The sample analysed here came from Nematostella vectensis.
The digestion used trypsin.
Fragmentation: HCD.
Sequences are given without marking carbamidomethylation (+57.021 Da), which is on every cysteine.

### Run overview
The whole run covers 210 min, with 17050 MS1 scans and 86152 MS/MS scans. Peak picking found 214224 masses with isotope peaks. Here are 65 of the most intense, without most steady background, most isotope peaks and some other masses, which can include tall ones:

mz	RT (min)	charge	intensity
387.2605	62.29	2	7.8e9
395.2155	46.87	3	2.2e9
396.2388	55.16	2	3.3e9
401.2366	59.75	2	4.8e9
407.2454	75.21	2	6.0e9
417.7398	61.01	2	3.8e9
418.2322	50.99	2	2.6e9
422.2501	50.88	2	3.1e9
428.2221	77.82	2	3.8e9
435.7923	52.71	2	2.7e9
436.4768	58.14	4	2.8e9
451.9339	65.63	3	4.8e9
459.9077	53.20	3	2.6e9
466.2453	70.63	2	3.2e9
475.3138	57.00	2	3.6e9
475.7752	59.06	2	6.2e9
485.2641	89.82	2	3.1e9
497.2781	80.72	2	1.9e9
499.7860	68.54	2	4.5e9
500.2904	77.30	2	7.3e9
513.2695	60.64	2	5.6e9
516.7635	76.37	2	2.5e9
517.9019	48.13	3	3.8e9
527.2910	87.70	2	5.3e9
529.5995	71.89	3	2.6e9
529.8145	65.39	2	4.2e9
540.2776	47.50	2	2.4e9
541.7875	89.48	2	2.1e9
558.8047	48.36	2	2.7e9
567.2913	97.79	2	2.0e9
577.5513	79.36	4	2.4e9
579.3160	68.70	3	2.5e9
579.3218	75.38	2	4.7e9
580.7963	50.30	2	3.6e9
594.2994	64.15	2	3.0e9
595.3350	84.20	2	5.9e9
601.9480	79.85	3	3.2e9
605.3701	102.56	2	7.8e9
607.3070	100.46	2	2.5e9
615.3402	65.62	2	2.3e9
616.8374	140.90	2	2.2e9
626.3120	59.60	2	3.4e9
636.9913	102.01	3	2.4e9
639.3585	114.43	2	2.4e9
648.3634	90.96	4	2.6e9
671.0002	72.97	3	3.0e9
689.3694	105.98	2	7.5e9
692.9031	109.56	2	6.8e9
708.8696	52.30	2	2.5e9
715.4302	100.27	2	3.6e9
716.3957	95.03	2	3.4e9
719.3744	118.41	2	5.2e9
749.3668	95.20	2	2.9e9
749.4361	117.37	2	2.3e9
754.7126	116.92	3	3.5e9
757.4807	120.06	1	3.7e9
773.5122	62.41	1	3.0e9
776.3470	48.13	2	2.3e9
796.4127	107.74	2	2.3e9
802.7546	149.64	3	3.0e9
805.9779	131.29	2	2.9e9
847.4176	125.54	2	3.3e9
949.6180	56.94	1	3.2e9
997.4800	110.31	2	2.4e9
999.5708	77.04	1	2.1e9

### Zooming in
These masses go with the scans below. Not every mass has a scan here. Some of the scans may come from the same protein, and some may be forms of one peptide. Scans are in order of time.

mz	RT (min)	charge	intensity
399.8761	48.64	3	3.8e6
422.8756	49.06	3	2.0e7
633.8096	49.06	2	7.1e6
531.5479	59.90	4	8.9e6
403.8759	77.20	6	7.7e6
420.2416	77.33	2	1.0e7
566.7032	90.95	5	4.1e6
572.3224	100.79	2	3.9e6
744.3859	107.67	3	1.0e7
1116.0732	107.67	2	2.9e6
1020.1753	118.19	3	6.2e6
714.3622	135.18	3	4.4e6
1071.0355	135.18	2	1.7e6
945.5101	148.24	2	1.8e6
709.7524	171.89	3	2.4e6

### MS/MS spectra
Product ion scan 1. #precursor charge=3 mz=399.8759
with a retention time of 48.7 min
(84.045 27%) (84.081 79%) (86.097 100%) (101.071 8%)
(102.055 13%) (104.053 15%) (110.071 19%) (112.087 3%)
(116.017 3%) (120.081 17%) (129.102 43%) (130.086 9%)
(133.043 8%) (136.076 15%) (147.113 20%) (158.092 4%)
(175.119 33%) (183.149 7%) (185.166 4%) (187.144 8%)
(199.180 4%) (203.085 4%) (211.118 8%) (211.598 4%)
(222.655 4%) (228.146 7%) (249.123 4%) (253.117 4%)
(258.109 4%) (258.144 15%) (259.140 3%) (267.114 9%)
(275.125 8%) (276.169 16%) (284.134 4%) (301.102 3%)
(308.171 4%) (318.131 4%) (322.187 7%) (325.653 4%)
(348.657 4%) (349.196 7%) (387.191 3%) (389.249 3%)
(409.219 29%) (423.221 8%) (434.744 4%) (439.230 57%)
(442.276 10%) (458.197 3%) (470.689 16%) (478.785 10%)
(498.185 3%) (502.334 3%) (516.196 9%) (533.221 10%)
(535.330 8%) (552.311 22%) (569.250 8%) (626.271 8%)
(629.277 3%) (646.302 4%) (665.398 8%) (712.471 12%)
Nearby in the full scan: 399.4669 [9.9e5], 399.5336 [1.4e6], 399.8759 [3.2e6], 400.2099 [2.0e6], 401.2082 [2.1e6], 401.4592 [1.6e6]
Candidate peptides:
1) [+43.0058]-HHSQLIYTR: 80%
2) another sequence or form: 20%
Source protein: 40S ribosomal protein S25 (NEMVEDRAFT_v1g190935, A7SKY1), if the peptide is right
Peak annotations: 86.10 immonium L/I; 439.23 y3; 175.12 y1; 84.05 immonium Q-NH3; 552.31 y4; 110.07 immonium H; 276.17 y2; 136.08 immonium Y; 533.22 b4; 267.11 b4++; 516.20 b4-NH3; 101.07 immonium Q; 665.40 y5; 318.13 b2; 203.09 b3++; 158.09 y1-NH3; 258.11 b4-H2O++; 646.30 b5; 259.14 y2-NH3; 629.28 b5-NH3; 112.09 immonium R-NH3

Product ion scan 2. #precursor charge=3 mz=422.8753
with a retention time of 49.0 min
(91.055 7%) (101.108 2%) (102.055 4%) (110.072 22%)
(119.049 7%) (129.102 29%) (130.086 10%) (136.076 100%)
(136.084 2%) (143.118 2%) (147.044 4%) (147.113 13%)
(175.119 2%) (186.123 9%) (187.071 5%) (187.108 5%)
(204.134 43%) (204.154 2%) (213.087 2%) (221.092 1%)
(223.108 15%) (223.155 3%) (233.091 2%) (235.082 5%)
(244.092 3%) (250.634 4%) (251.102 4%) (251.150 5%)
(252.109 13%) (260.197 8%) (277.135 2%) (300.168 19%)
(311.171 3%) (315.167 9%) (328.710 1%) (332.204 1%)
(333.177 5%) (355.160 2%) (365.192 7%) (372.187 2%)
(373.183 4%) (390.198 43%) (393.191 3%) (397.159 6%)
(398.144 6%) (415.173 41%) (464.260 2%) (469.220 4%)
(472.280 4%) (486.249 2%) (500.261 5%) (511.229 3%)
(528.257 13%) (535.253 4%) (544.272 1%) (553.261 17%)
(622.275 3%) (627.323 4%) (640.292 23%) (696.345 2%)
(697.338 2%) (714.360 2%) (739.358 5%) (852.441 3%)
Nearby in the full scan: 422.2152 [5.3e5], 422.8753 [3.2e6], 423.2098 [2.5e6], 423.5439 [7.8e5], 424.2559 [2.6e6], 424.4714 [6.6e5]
Candidate peptides:
1) YNHIVSYGEGK: 99%
Source protein: Elongation factor 1 beta central acidic region eukaryote domain-containing protein (NEMVEDRAFT_v1g173281, A7SQR0)
Peak annotations: 136.08 immonium Y; 390.20 y4; 204.13 y2; 415.17 b3; 129.10 y1-H2O; 640.29 y6; 110.07 immonium H; 553.26 y5; 223.11 internal-SY-CO; 252.11 internal-NH; 147.11 y1; 528.26 b4; 130.09 y1-NH3; 186.12 y2-H2O; 315.17 y3-H2O; 365.19 internal-NHI; 398.14 b3-NH3; 397.16 b3-H2O; 333.18 y3; 739.36 y7; 500.26 a4; 187.11 y2-NH3; 187.07 internal-GE; 251.15 internal-HI; 627.32 b5; 251.10 internal-SY; 535.25 y5-H2O; 102.06 immonium E; 511.23 b4-NH3; 852.44 y8; 223.16 internal-HI-CO; 244.09 internal-GEG; 277.14 y5++; 486.25 y9-H2O++; 714.36 b6; 372.19 y4-H2O; 233.09 internal-SY-H2O; 464.26 internal-NHIV; 696.35 b6-H2O; 101.11 immonium K; 221.09 internal-YG

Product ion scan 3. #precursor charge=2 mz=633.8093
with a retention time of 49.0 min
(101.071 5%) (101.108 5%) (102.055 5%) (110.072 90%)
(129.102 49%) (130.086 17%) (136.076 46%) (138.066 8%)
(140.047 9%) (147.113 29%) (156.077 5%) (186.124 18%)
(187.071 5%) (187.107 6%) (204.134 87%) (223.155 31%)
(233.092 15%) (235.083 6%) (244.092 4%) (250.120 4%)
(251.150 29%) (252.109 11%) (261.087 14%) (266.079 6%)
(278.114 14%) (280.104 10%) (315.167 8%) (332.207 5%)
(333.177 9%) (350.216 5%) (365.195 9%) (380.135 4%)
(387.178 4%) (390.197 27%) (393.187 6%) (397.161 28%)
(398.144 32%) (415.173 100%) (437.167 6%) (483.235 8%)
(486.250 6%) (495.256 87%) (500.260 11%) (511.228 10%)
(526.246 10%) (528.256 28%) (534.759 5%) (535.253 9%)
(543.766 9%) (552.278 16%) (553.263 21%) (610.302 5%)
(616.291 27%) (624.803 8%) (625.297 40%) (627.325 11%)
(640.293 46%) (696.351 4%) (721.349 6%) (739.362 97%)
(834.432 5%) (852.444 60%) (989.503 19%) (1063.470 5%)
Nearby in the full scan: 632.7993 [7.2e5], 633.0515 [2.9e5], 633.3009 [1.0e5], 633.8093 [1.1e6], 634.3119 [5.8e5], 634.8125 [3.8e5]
Same neutral mass as scan 2, at another charge and at about the same time. Shared peaks include that scan's y1, y2, y3, y4, y5, y6, y7 and y8.
Candidate peptides:
1) YNHIVSYGEGK: 99%
Source protein: Elongation factor 1 beta central acidic region eukaryote domain-containing protein (NEMVEDRAFT_v1g173281, A7SQR0)
Peak annotations: 415.17 b3; 739.36 y7; 110.07 immonium H; 495.26 y9++; 204.13 y2; 852.44 y8; 129.10 y1-H2O; 640.29 y6; 136.08 immonium Y; 625.30 parent-NH3++; 398.14 b3-NH3; 223.16 internal-HI-CO; 147.11 y1; 251.15 internal-HI; 397.16 b3-H2O; 528.26 b4; 390.20 y4; 553.26 y5; 989.50 y9; 186.12 y2-H2O; 130.09 y1-NH3; 552.28 y10++; 261.09 b2-NH3; 278.11 b2; 627.33 b5; 252.11 internal-NH; 500.26 a4; 511.23 b4-NH3; 535.25 y5-H2O; 365.20 internal-NHI; 333.18 y3; 543.77 y10-NH3++; 624.80 parent-H2O++; 315.17 y3-H2O; 721.35 y7-H2O; 437.17 internal-SYGE; 187.11 y2-NH3; 486.25 y9-H2O++; 102.06 immonium E; 187.07 internal-GE; 101.11 immonium K; 610.30 b5-NH3; 834.43 y8-H2O; 350.22 internal-HIV; 250.12 a2; 244.09 internal-GEG; 387.18 a3; 696.35 b6-H2O

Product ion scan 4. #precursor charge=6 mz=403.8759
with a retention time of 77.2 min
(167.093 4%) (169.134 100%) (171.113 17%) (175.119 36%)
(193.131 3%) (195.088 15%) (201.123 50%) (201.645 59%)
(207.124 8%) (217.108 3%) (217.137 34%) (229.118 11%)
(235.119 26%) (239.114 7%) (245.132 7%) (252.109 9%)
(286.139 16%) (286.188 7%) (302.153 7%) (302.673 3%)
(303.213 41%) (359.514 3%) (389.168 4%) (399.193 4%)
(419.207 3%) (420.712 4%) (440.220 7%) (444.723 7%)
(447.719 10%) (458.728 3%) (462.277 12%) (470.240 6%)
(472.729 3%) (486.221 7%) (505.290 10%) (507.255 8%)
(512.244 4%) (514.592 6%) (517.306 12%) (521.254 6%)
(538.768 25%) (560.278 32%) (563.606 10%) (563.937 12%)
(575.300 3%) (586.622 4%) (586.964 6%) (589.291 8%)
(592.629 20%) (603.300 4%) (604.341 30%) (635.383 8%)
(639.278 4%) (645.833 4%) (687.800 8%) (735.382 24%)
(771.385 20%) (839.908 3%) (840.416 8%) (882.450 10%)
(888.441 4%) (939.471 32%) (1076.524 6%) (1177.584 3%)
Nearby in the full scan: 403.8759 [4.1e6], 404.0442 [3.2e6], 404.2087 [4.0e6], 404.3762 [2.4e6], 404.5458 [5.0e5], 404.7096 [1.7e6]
Candidate peptides:
1) LMGLDLPHGGHLTHGFMSDVKR: 99%
Source protein: glycine hydroxymethyltransferase (NEMVEDRAFT_v1g184037, A7S060)
Peak annotations: 201.65 y3++; 201.12 internal-LD-CO; 303.21 y2; 175.12 y1; 217.14 a2; 939.47 y8; 560.28 y15+++; 604.34 y5; 235.12 internal-PH; 538.77 y9++; 735.38 y6; 592.63 y16+++; 771.39 y14++; 171.11 internal-GL; 286.14 internal-GLD; 195.09 internal-HG; 517.31 y4; 229.12 internal-LD; 882.45 y7; 252.11 internal-HGG; 207.12 internal-PH-CO; 589.29 y10++; 286.19 y2-NH3; 302.15 b3; 245.13 b2; 486.22 internal-PHGGH; 239.11 internal-TH; 514.59 y14+++; 1076.52 y9; 470.24 y8++; 888.44 y16++; 167.09 internal-HG-CO; 389.17 internal-HGGH; 645.83 y11++; 193.13 y3-NH3++; 839.91 y15++; 1177.58 y10; 302.67 y5++; 359.51 y9+++

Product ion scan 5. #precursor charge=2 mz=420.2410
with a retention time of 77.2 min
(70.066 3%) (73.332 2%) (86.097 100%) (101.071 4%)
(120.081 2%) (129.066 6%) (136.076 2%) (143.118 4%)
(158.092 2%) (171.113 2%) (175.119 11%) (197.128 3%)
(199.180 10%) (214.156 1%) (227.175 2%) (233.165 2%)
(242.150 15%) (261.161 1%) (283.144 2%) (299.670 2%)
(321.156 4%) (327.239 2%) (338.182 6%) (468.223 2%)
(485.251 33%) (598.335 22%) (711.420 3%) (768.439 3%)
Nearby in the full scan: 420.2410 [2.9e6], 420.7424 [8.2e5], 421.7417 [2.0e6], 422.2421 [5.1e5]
Candidate peptides:
1) AGLIFYR: 99%
Source protein: glycine hydroxymethyltransferase (NEMVEDRAFT_v1g184037, A7S060)
Peak annotations: 86.10 immonium L/I; 485.25 y3; 598.34 y4; 242.15 b3; 175.12 y1; 199.18 internal-LI-CO; 338.18 y2; 129.07 b2; 143.12 internal-GL-CO; 321.16 y2-NH3; 101.07 a2; 768.44 y6; 711.42 y5; 227.18 internal-LI; 120.08 immonium F; 468.22 y3-NH3; 171.11 internal-GL; 136.08 immonium Y; 233.17 internal-IF-CO; 158.09 y1-NH3; 299.67 y4++; 261.16 internal-IF; 214.16 a3

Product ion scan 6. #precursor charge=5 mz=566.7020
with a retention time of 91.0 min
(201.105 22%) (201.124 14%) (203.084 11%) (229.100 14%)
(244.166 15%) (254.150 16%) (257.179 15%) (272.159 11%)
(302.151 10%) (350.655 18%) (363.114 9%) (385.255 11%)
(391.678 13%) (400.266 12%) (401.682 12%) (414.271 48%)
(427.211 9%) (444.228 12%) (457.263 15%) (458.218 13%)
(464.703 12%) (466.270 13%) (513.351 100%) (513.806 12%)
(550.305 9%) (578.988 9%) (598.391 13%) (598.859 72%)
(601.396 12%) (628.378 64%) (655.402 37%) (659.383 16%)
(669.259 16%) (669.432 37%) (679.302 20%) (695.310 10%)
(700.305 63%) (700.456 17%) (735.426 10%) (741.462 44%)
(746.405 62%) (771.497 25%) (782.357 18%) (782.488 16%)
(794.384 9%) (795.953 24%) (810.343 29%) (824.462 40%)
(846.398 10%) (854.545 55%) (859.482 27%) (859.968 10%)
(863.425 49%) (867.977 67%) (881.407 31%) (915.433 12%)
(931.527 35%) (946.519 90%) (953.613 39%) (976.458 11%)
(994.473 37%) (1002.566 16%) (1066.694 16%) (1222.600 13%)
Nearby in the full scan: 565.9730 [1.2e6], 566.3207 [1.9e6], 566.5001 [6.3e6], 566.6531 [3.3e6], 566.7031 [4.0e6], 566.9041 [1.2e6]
Candidate peptides:
1) ALTDKGYNMVSGGTDNHLVLLDLRPK via the M+2 peak: 99%
Source protein: glycine hydroxymethyltransferase (NEMVEDRAFT_v1g184037, A7S060)
Peak annotations: 513.35 y4; 867.98 y16++; 628.38 y5; 854.55 y7; 863.43 b8; 741.46 y6; 824.46 y15++; 953.61 y8; 994.47 b9; 795.95 y14++; 1066.69 y9; 244.17 y2; 257.18 y4++; 400.27 y3; 976.46 b9-H2O; 846.40 b8-NH3; 578.99 y16+++

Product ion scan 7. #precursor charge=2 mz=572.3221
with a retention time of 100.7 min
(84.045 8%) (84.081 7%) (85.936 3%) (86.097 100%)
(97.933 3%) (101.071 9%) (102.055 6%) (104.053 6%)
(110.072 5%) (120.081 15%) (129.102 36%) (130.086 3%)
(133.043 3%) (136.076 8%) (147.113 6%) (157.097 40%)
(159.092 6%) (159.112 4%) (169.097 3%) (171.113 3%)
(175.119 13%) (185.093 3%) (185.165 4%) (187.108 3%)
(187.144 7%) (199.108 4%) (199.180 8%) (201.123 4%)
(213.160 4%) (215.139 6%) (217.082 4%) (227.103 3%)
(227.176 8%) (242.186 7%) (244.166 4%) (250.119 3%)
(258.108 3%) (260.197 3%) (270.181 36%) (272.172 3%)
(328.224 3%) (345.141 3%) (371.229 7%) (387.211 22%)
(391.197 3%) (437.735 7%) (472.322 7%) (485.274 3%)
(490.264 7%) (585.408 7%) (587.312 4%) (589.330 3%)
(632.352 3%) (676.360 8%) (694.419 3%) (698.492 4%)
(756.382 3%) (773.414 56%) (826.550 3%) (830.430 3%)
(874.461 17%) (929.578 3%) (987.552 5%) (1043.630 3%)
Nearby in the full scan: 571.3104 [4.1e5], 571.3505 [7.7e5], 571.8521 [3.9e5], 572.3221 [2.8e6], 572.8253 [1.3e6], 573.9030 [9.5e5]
Candidate peptides:
1) [+43.0058]-LITPSVVSER: 90%
Source protein: 40S ribosomal protein S25 (NEMVEDRAFT_v1g190935, A7SKY1)
Peak annotations: 86.10 immonium L/I; 773.41 y7; 157.10 b1; 270.18 b2; 129.10 a1; 387.21 y7++; 874.46 y8; 175.12 y1; 676.36 y6; 84.05 immonium E-H2O; 187.14 internal-IT-CO; 242.19 a2; 371.23 b3; 437.74 y8++; 490.26 y4; 215.14 internal-IT; 102.06 immonium E; 987.55 y9; 199.11 internal-TP; 159.11 internal-SV-CO; 217.08 internal-SE; 171.11 internal-TP-CO; 485.27 y9-H2O++; 589.33 y5; 391.20 y3; 185.09 internal-PS; 187.11 internal-SV; 169.10 internal-SV-H2O; 756.38 y7-NH3

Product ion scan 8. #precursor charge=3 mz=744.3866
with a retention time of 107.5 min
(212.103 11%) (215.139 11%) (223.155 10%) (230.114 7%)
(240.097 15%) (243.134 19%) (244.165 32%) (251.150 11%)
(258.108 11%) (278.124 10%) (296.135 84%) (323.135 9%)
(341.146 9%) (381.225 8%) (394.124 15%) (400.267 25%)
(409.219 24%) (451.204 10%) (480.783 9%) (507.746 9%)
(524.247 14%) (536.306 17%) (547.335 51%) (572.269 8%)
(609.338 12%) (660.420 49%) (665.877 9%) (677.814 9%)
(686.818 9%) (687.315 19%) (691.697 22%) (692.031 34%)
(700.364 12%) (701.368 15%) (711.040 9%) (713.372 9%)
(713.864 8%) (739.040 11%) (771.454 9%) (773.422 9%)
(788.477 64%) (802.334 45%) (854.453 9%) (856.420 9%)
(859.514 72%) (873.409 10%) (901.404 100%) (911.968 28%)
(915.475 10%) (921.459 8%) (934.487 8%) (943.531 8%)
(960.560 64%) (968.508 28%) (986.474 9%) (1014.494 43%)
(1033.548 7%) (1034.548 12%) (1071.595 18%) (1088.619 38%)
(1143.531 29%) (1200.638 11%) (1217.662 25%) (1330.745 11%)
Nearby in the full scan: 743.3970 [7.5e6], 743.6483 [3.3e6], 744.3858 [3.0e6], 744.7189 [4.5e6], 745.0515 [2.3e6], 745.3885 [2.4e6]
Candidate peptides:
1) TGHIDYDVLEQTAQLFRPK: 99%
Source protein: glycine hydroxymethyltransferase (NEMVEDRAFT_v1g184037, A7S060)
Peak annotations: 901.40 b8; 296.14 b3; 859.51 y7; 788.48 y6; 960.56 y8; 547.34 y4; 660.42 y5; 802.33 b7; 1014.49 b9; 1088.62 y9; 692.03 y17+++ iso1; 244.17 y2; 1143.53 b10; 911.97 y15++; 968.51 y16++; 1217.66 y10; 400.27 y3; 409.22 b4; 691.70 y17+++; 687.32 b6; 243.13 internal-LE; 1071.60 y9-NH3; 536.31 y9-NH3++; 240.10 internal-EQ-H2O; 394.12 internal-DYD; 524.25 b5; 609.34 y10++; 1200.64 y10-NH3; 258.11 internal-EQ; 212.10 internal-QT-H2O; 215.14 internal-LE-CO; 251.15 internal-HI; 1330.75 y11; 451.20 b8++; 873.41 a8; 278.12 b3-H2O; 223.16 internal-HI-CO; 677.81 b12-H2O++; 771.45 y6-NH3; 854.45 y14++; 665.88 y11++; 480.78 y8++; 507.75 b9++; 686.82 b12++; 572.27 b10++; 943.53 y8-NH3; 381.23 a4; 230.11 internal-QT

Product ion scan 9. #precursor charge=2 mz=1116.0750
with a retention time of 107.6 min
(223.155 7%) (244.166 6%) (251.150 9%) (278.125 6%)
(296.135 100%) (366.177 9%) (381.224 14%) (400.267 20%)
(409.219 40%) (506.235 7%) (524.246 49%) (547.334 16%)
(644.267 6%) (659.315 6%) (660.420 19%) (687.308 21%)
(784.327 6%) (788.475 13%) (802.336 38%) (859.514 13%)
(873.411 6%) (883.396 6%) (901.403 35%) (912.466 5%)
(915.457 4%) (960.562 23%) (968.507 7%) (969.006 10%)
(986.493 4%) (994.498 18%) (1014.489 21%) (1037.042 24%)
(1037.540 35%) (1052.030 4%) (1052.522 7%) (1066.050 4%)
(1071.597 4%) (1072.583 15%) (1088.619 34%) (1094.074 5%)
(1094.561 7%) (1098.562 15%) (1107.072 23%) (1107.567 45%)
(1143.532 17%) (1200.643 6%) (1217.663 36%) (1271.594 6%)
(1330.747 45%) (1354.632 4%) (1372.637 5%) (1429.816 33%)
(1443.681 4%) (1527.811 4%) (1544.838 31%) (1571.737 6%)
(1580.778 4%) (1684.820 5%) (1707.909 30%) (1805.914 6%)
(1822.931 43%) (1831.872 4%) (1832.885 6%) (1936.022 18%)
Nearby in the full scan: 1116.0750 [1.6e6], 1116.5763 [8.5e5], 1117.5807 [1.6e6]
Same neutral mass as scan 8, in a different charge state and at about the same time. Recurring here: scan 8's y5, y6, y7, y8, y9, y10, y11 and y16++.
Candidate peptides:
1) TGHIDYDVLEQTAQLFRPK: 99%
Source protein: glycine hydroxymethyltransferase (NEMVEDRAFT_v1g184037, A7S060)
Peak annotations: 296.14 b3; 524.25 b5; 1107.57 parent-NH3++; 1330.75 y11; 1822.93 y15; 409.22 b4; 802.34 b7; 1217.66 y10; 901.40 b8; 1037.54 y17++ iso1; 1088.62 y9; 1429.82 y12; 1544.84 y13; 1707.91 y14; 1037.04 y17++; 1107.07 parent-H2O++; 960.56 y8; 687.31 b6; 1014.49 b9; 400.27 y3; 660.42 y5; 994.50 b17++; 1936.02 y16; 1143.53 b10; 547.33 y4; 381.22 a4; 788.48 y6; 859.51 y7; 969.01 y16++ iso1; 251.15 internal-HI; 366.18 internal-HID; 223.16 internal-HI-CO; 968.51 y16++; 506.24 b5-H2O; 659.32 a6; 278.13 b3-H2O; 244.17 y2; 1571.74 b14; 1271.59 b11; 1832.89 b16 iso1; 873.41 a8; 784.33 b7-H2O; 883.40 b8-H2O; 1200.64 y10-NH3; 1805.91 y15-NH3; 1684.82 b15; 1372.64 b12; 1071.60 y9-NH3; 986.49 a9; 1831.87 b16; 1527.81 y13-NH3; 1443.68 b13; 1354.63 b12-H2O

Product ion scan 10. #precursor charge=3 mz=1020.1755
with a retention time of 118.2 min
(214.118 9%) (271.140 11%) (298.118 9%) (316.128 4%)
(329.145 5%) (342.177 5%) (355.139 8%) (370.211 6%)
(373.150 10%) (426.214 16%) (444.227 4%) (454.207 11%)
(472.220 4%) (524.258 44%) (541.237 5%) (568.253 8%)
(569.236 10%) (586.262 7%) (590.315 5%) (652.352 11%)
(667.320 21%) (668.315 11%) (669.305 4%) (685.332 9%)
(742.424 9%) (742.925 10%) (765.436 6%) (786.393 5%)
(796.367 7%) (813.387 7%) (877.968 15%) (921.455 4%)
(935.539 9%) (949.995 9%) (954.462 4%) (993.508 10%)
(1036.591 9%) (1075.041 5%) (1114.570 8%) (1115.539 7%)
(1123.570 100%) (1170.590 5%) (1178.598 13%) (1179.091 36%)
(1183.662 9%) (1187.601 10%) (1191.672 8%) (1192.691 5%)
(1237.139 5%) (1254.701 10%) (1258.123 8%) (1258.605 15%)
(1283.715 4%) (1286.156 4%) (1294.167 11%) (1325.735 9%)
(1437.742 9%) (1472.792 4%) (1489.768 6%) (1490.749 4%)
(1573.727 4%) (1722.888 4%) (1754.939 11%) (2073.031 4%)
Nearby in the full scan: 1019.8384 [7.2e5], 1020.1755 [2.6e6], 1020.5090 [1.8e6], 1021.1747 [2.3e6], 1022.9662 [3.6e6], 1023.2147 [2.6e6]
Candidate peptides:
1) EWGVNVQPYSGSPANFAAFTGLLKPHDR: 99%
Source protein: glycine hydroxymethyltransferase (NEMVEDRAFT_v1g184037, A7S060)
Peak annotations: 1123.57 y21++; 524.26 y4; 1179.09 y22-NH3++; 667.32 b6-H2O; 877.97 y16++; 1178.60 y22-H2O++; 652.35 y5; 1754.94 y16; 454.21 b4-H2O; 1294.17 y24++; 271.14 internal-GVN; 993.51 y19++; 1187.60 y22++; 1254.70 y11; 373.15 b3; 569.24 b5-NH3; 685.33 b6; 214.12 internal-VN; 1183.66 y10; 935.54 y8; 298.12 b2-H2O; 950.00 y18++; 1036.59 y9; 1325.74 y12; 1114.57 y21-H2O++; 568.25 b5-H2O; 355.14 b3-H2O; 813.39 b7; 796.37 b7-NH3; 586.26 b5; 370.21 internal-GVNV; 765.44 y6; 1237.14 y23++; 1075.04 y20++; 342.18 internal-NVQ; 329.15 internal-SGSP; 1472.79 y13; 444.23 a4; 472.22 b4; 316.13 b2

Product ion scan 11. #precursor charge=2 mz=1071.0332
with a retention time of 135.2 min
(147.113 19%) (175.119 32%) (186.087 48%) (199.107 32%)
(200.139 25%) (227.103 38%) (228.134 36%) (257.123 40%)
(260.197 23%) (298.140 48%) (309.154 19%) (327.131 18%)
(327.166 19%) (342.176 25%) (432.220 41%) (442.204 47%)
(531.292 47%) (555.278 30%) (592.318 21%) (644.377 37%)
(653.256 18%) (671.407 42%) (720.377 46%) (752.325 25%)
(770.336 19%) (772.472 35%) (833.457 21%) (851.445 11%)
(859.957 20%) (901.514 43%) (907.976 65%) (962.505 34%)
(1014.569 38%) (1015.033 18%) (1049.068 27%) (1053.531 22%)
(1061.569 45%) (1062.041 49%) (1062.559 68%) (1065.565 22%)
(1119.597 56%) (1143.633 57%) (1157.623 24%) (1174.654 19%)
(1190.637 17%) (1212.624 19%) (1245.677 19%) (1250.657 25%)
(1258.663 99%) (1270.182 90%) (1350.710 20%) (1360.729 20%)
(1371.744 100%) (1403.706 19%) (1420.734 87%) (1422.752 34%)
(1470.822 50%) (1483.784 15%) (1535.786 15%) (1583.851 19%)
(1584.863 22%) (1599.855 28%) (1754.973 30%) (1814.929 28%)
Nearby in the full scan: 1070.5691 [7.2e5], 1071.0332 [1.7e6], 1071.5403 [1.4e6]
Candidate peptides:
1) YYGGTEVIDEIEKLVQER: 90%
Source protein: glycine hydroxymethyltransferase (NEMVEDRAFT_v1g184037, A7S060)
Peak annotations: 1371.74 y11; 1258.66 y10; 907.98 y16++; 1143.63 y9; 1470.82 y12; 1062.04 parent-H2O++; 531.29 y4; 901.51 y7; 432.22 y3; 644.38 y5; 772.47 y6; 175.12 y1; 1814.93 y16; 1599.86 y13; 752.33 b7-H2O; 770.34 b7; 327.13 b2; 653.26 b6-H2O

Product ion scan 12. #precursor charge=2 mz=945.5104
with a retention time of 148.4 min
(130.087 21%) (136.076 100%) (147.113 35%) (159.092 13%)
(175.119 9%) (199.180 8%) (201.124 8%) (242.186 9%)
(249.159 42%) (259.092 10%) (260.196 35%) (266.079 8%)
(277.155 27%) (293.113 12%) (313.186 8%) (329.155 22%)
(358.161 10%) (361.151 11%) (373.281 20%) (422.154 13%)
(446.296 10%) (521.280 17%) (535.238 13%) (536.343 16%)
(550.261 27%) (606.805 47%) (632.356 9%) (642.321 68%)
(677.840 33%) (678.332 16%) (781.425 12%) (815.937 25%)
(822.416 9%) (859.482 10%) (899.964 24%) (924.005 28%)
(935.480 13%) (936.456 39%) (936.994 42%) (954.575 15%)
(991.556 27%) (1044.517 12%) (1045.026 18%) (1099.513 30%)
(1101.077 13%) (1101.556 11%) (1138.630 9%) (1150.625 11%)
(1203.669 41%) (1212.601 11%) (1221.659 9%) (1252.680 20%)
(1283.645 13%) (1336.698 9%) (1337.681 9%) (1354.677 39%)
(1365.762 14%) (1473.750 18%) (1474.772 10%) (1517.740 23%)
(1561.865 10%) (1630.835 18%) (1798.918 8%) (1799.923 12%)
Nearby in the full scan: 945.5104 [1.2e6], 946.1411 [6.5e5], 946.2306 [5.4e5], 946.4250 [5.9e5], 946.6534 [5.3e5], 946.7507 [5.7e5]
Candidate peptides:
1) [+43.0058]-ERPPNAIDYLAAYLLK: 60%
2) another sequence or form: 40%
Source protein: Protein dpy-30 homolog (NEMVEDRAFT_v1g239717, A7RP67), if the peptide is right
Peak annotations: 136.08 immonium Y; 642.32 b11++; 606.81 b10++; 249.16 internal-YL-CO; 936.99 parent-NH3++; 936.46 b8; 1354.68 b12; 260.20 y2; 147.11 y1; 677.84 b12++; 1099.51 b9; 550.26 b9++; 277.16 internal-YL; 1517.74 b13; 329.16 b2; 130.09 y1-NH3; 373.28 y3; 1630.84 b14; 536.34 y4; 954.58 y8; 1283.65 b11; 781.43 y14++; 1212.60 b10; 1561.87 y14; 859.48 y15++; 242.19 y2-H2O

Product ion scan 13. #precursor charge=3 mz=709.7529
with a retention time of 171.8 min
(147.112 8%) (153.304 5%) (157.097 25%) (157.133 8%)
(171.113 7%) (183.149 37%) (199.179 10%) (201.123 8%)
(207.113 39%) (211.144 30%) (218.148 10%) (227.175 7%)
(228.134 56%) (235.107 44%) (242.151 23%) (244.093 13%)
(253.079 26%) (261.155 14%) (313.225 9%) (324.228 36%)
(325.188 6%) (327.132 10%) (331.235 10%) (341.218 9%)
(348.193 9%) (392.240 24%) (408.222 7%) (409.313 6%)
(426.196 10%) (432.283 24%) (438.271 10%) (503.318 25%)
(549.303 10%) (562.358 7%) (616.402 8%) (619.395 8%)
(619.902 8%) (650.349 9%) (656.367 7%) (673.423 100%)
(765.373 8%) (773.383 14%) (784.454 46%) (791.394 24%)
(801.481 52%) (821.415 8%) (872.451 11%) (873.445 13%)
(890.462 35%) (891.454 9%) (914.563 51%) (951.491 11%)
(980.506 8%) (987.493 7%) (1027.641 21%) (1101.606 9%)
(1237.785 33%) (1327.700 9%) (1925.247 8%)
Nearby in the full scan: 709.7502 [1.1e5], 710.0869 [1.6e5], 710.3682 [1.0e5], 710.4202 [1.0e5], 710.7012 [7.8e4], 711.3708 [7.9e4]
Candidate peptides:
1) AYLDQTVVPILLQGLATLAK: 99%
Source protein: Protein dpy-30 homolog (NEMVEDRAFT_v1g239717, A7RP67)
Peak annotations: 673.42 y7; 801.48 y8; 914.56 y9; 784.45 y8-NH3; 235.11 b2; 207.11 a2; 183.15 internal-PI-CO; 324.23 internal-PIL; 890.46 b8; 1237.79 y12; 211.14 internal-PI; 503.32 y5; 791.39 b7; 432.28 y4; 392.24 y8-H2O++; 242.15 internal-LQ; 1027.64 y10; 773.38 b7-H2O; 244.09 internal-DQ; 872.45 b8-H2O; 199.18 internal-IL-CO; 218.15 y2; 331.24 y3; 348.19 b3; 313.23 y3-H2O; 147.11 y1; 619.90 y12++ iso1; 619.40 y12++; 616.40 y6; 201.12 y2-NH3; 562.36 y11-NH3++; 227.18 internal-IL; 171.11 internal-GL

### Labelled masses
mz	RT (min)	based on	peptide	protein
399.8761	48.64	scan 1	[+43.0058]-HHSQLIYTR (uncertain)	40S ribosomal protein S25 (A7SKY1), if the peptide is right
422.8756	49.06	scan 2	YNHIVSYGEGK	Elongation factor 1 beta central acidic region eukaryote domain-containing protein (A7SQR0)
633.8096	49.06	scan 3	YNHIVSYGEGK	Elongation factor 1 beta central acidic region eukaryote domain-containing protein (A7SQR0)
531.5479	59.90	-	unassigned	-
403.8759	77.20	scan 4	LMGLDLPHGGHLTHGFMSDVKR	glycine hydroxymethyltransferase (A7S060)
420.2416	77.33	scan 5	AGLIFYR	glycine hydroxymethyltransferase (A7S060)
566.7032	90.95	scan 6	ALTDKGYNMVSGGTDNHLVLLDLRPK via the M+2 peak	glycine hydroxymethyltransferase (A7S060)
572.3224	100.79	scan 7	[+43.0058]-LITPSVVSER	40S ribosomal protein S25 (A7SKY1)
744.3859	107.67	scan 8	TGHIDYDVLEQTAQLFRPK	glycine hydroxymethyltransferase (A7S060)
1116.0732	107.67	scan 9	TGHIDYDVLEQTAQLFRPK	glycine hydroxymethyltransferase (A7S060)
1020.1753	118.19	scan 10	EWGVNVQPYSGSPANFAAFTGLLKPHDR	glycine hydroxymethyltransferase (A7S060)
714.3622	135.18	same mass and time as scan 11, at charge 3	YYGGTEVIDEIEKLVQER	glycine hydroxymethyltransferase (A7S060)
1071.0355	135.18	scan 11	YYGGTEVIDEIEKLVQER	glycine hydroxymethyltransferase (A7S060)
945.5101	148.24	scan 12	[+43.0058]-ERPPNAIDYLAAYLLK (uncertain)	Protein dpy-30 homolog (A7RP67), if the peptide is right
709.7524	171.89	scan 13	AYLDQTVVPILLQGLATLAK	Protein dpy-30 homolog (A7RP67)

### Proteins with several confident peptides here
- Scans 4, 5, 6, 8, 9, 10 and 11: 6 peptides of glycine hydroxymethyltransferase (NEMVEDRAFT_v1g184037, A7S060). These scans cover residues 95-112, 123-172, 191-209, 277-283 and 354-379 of its 417 residues.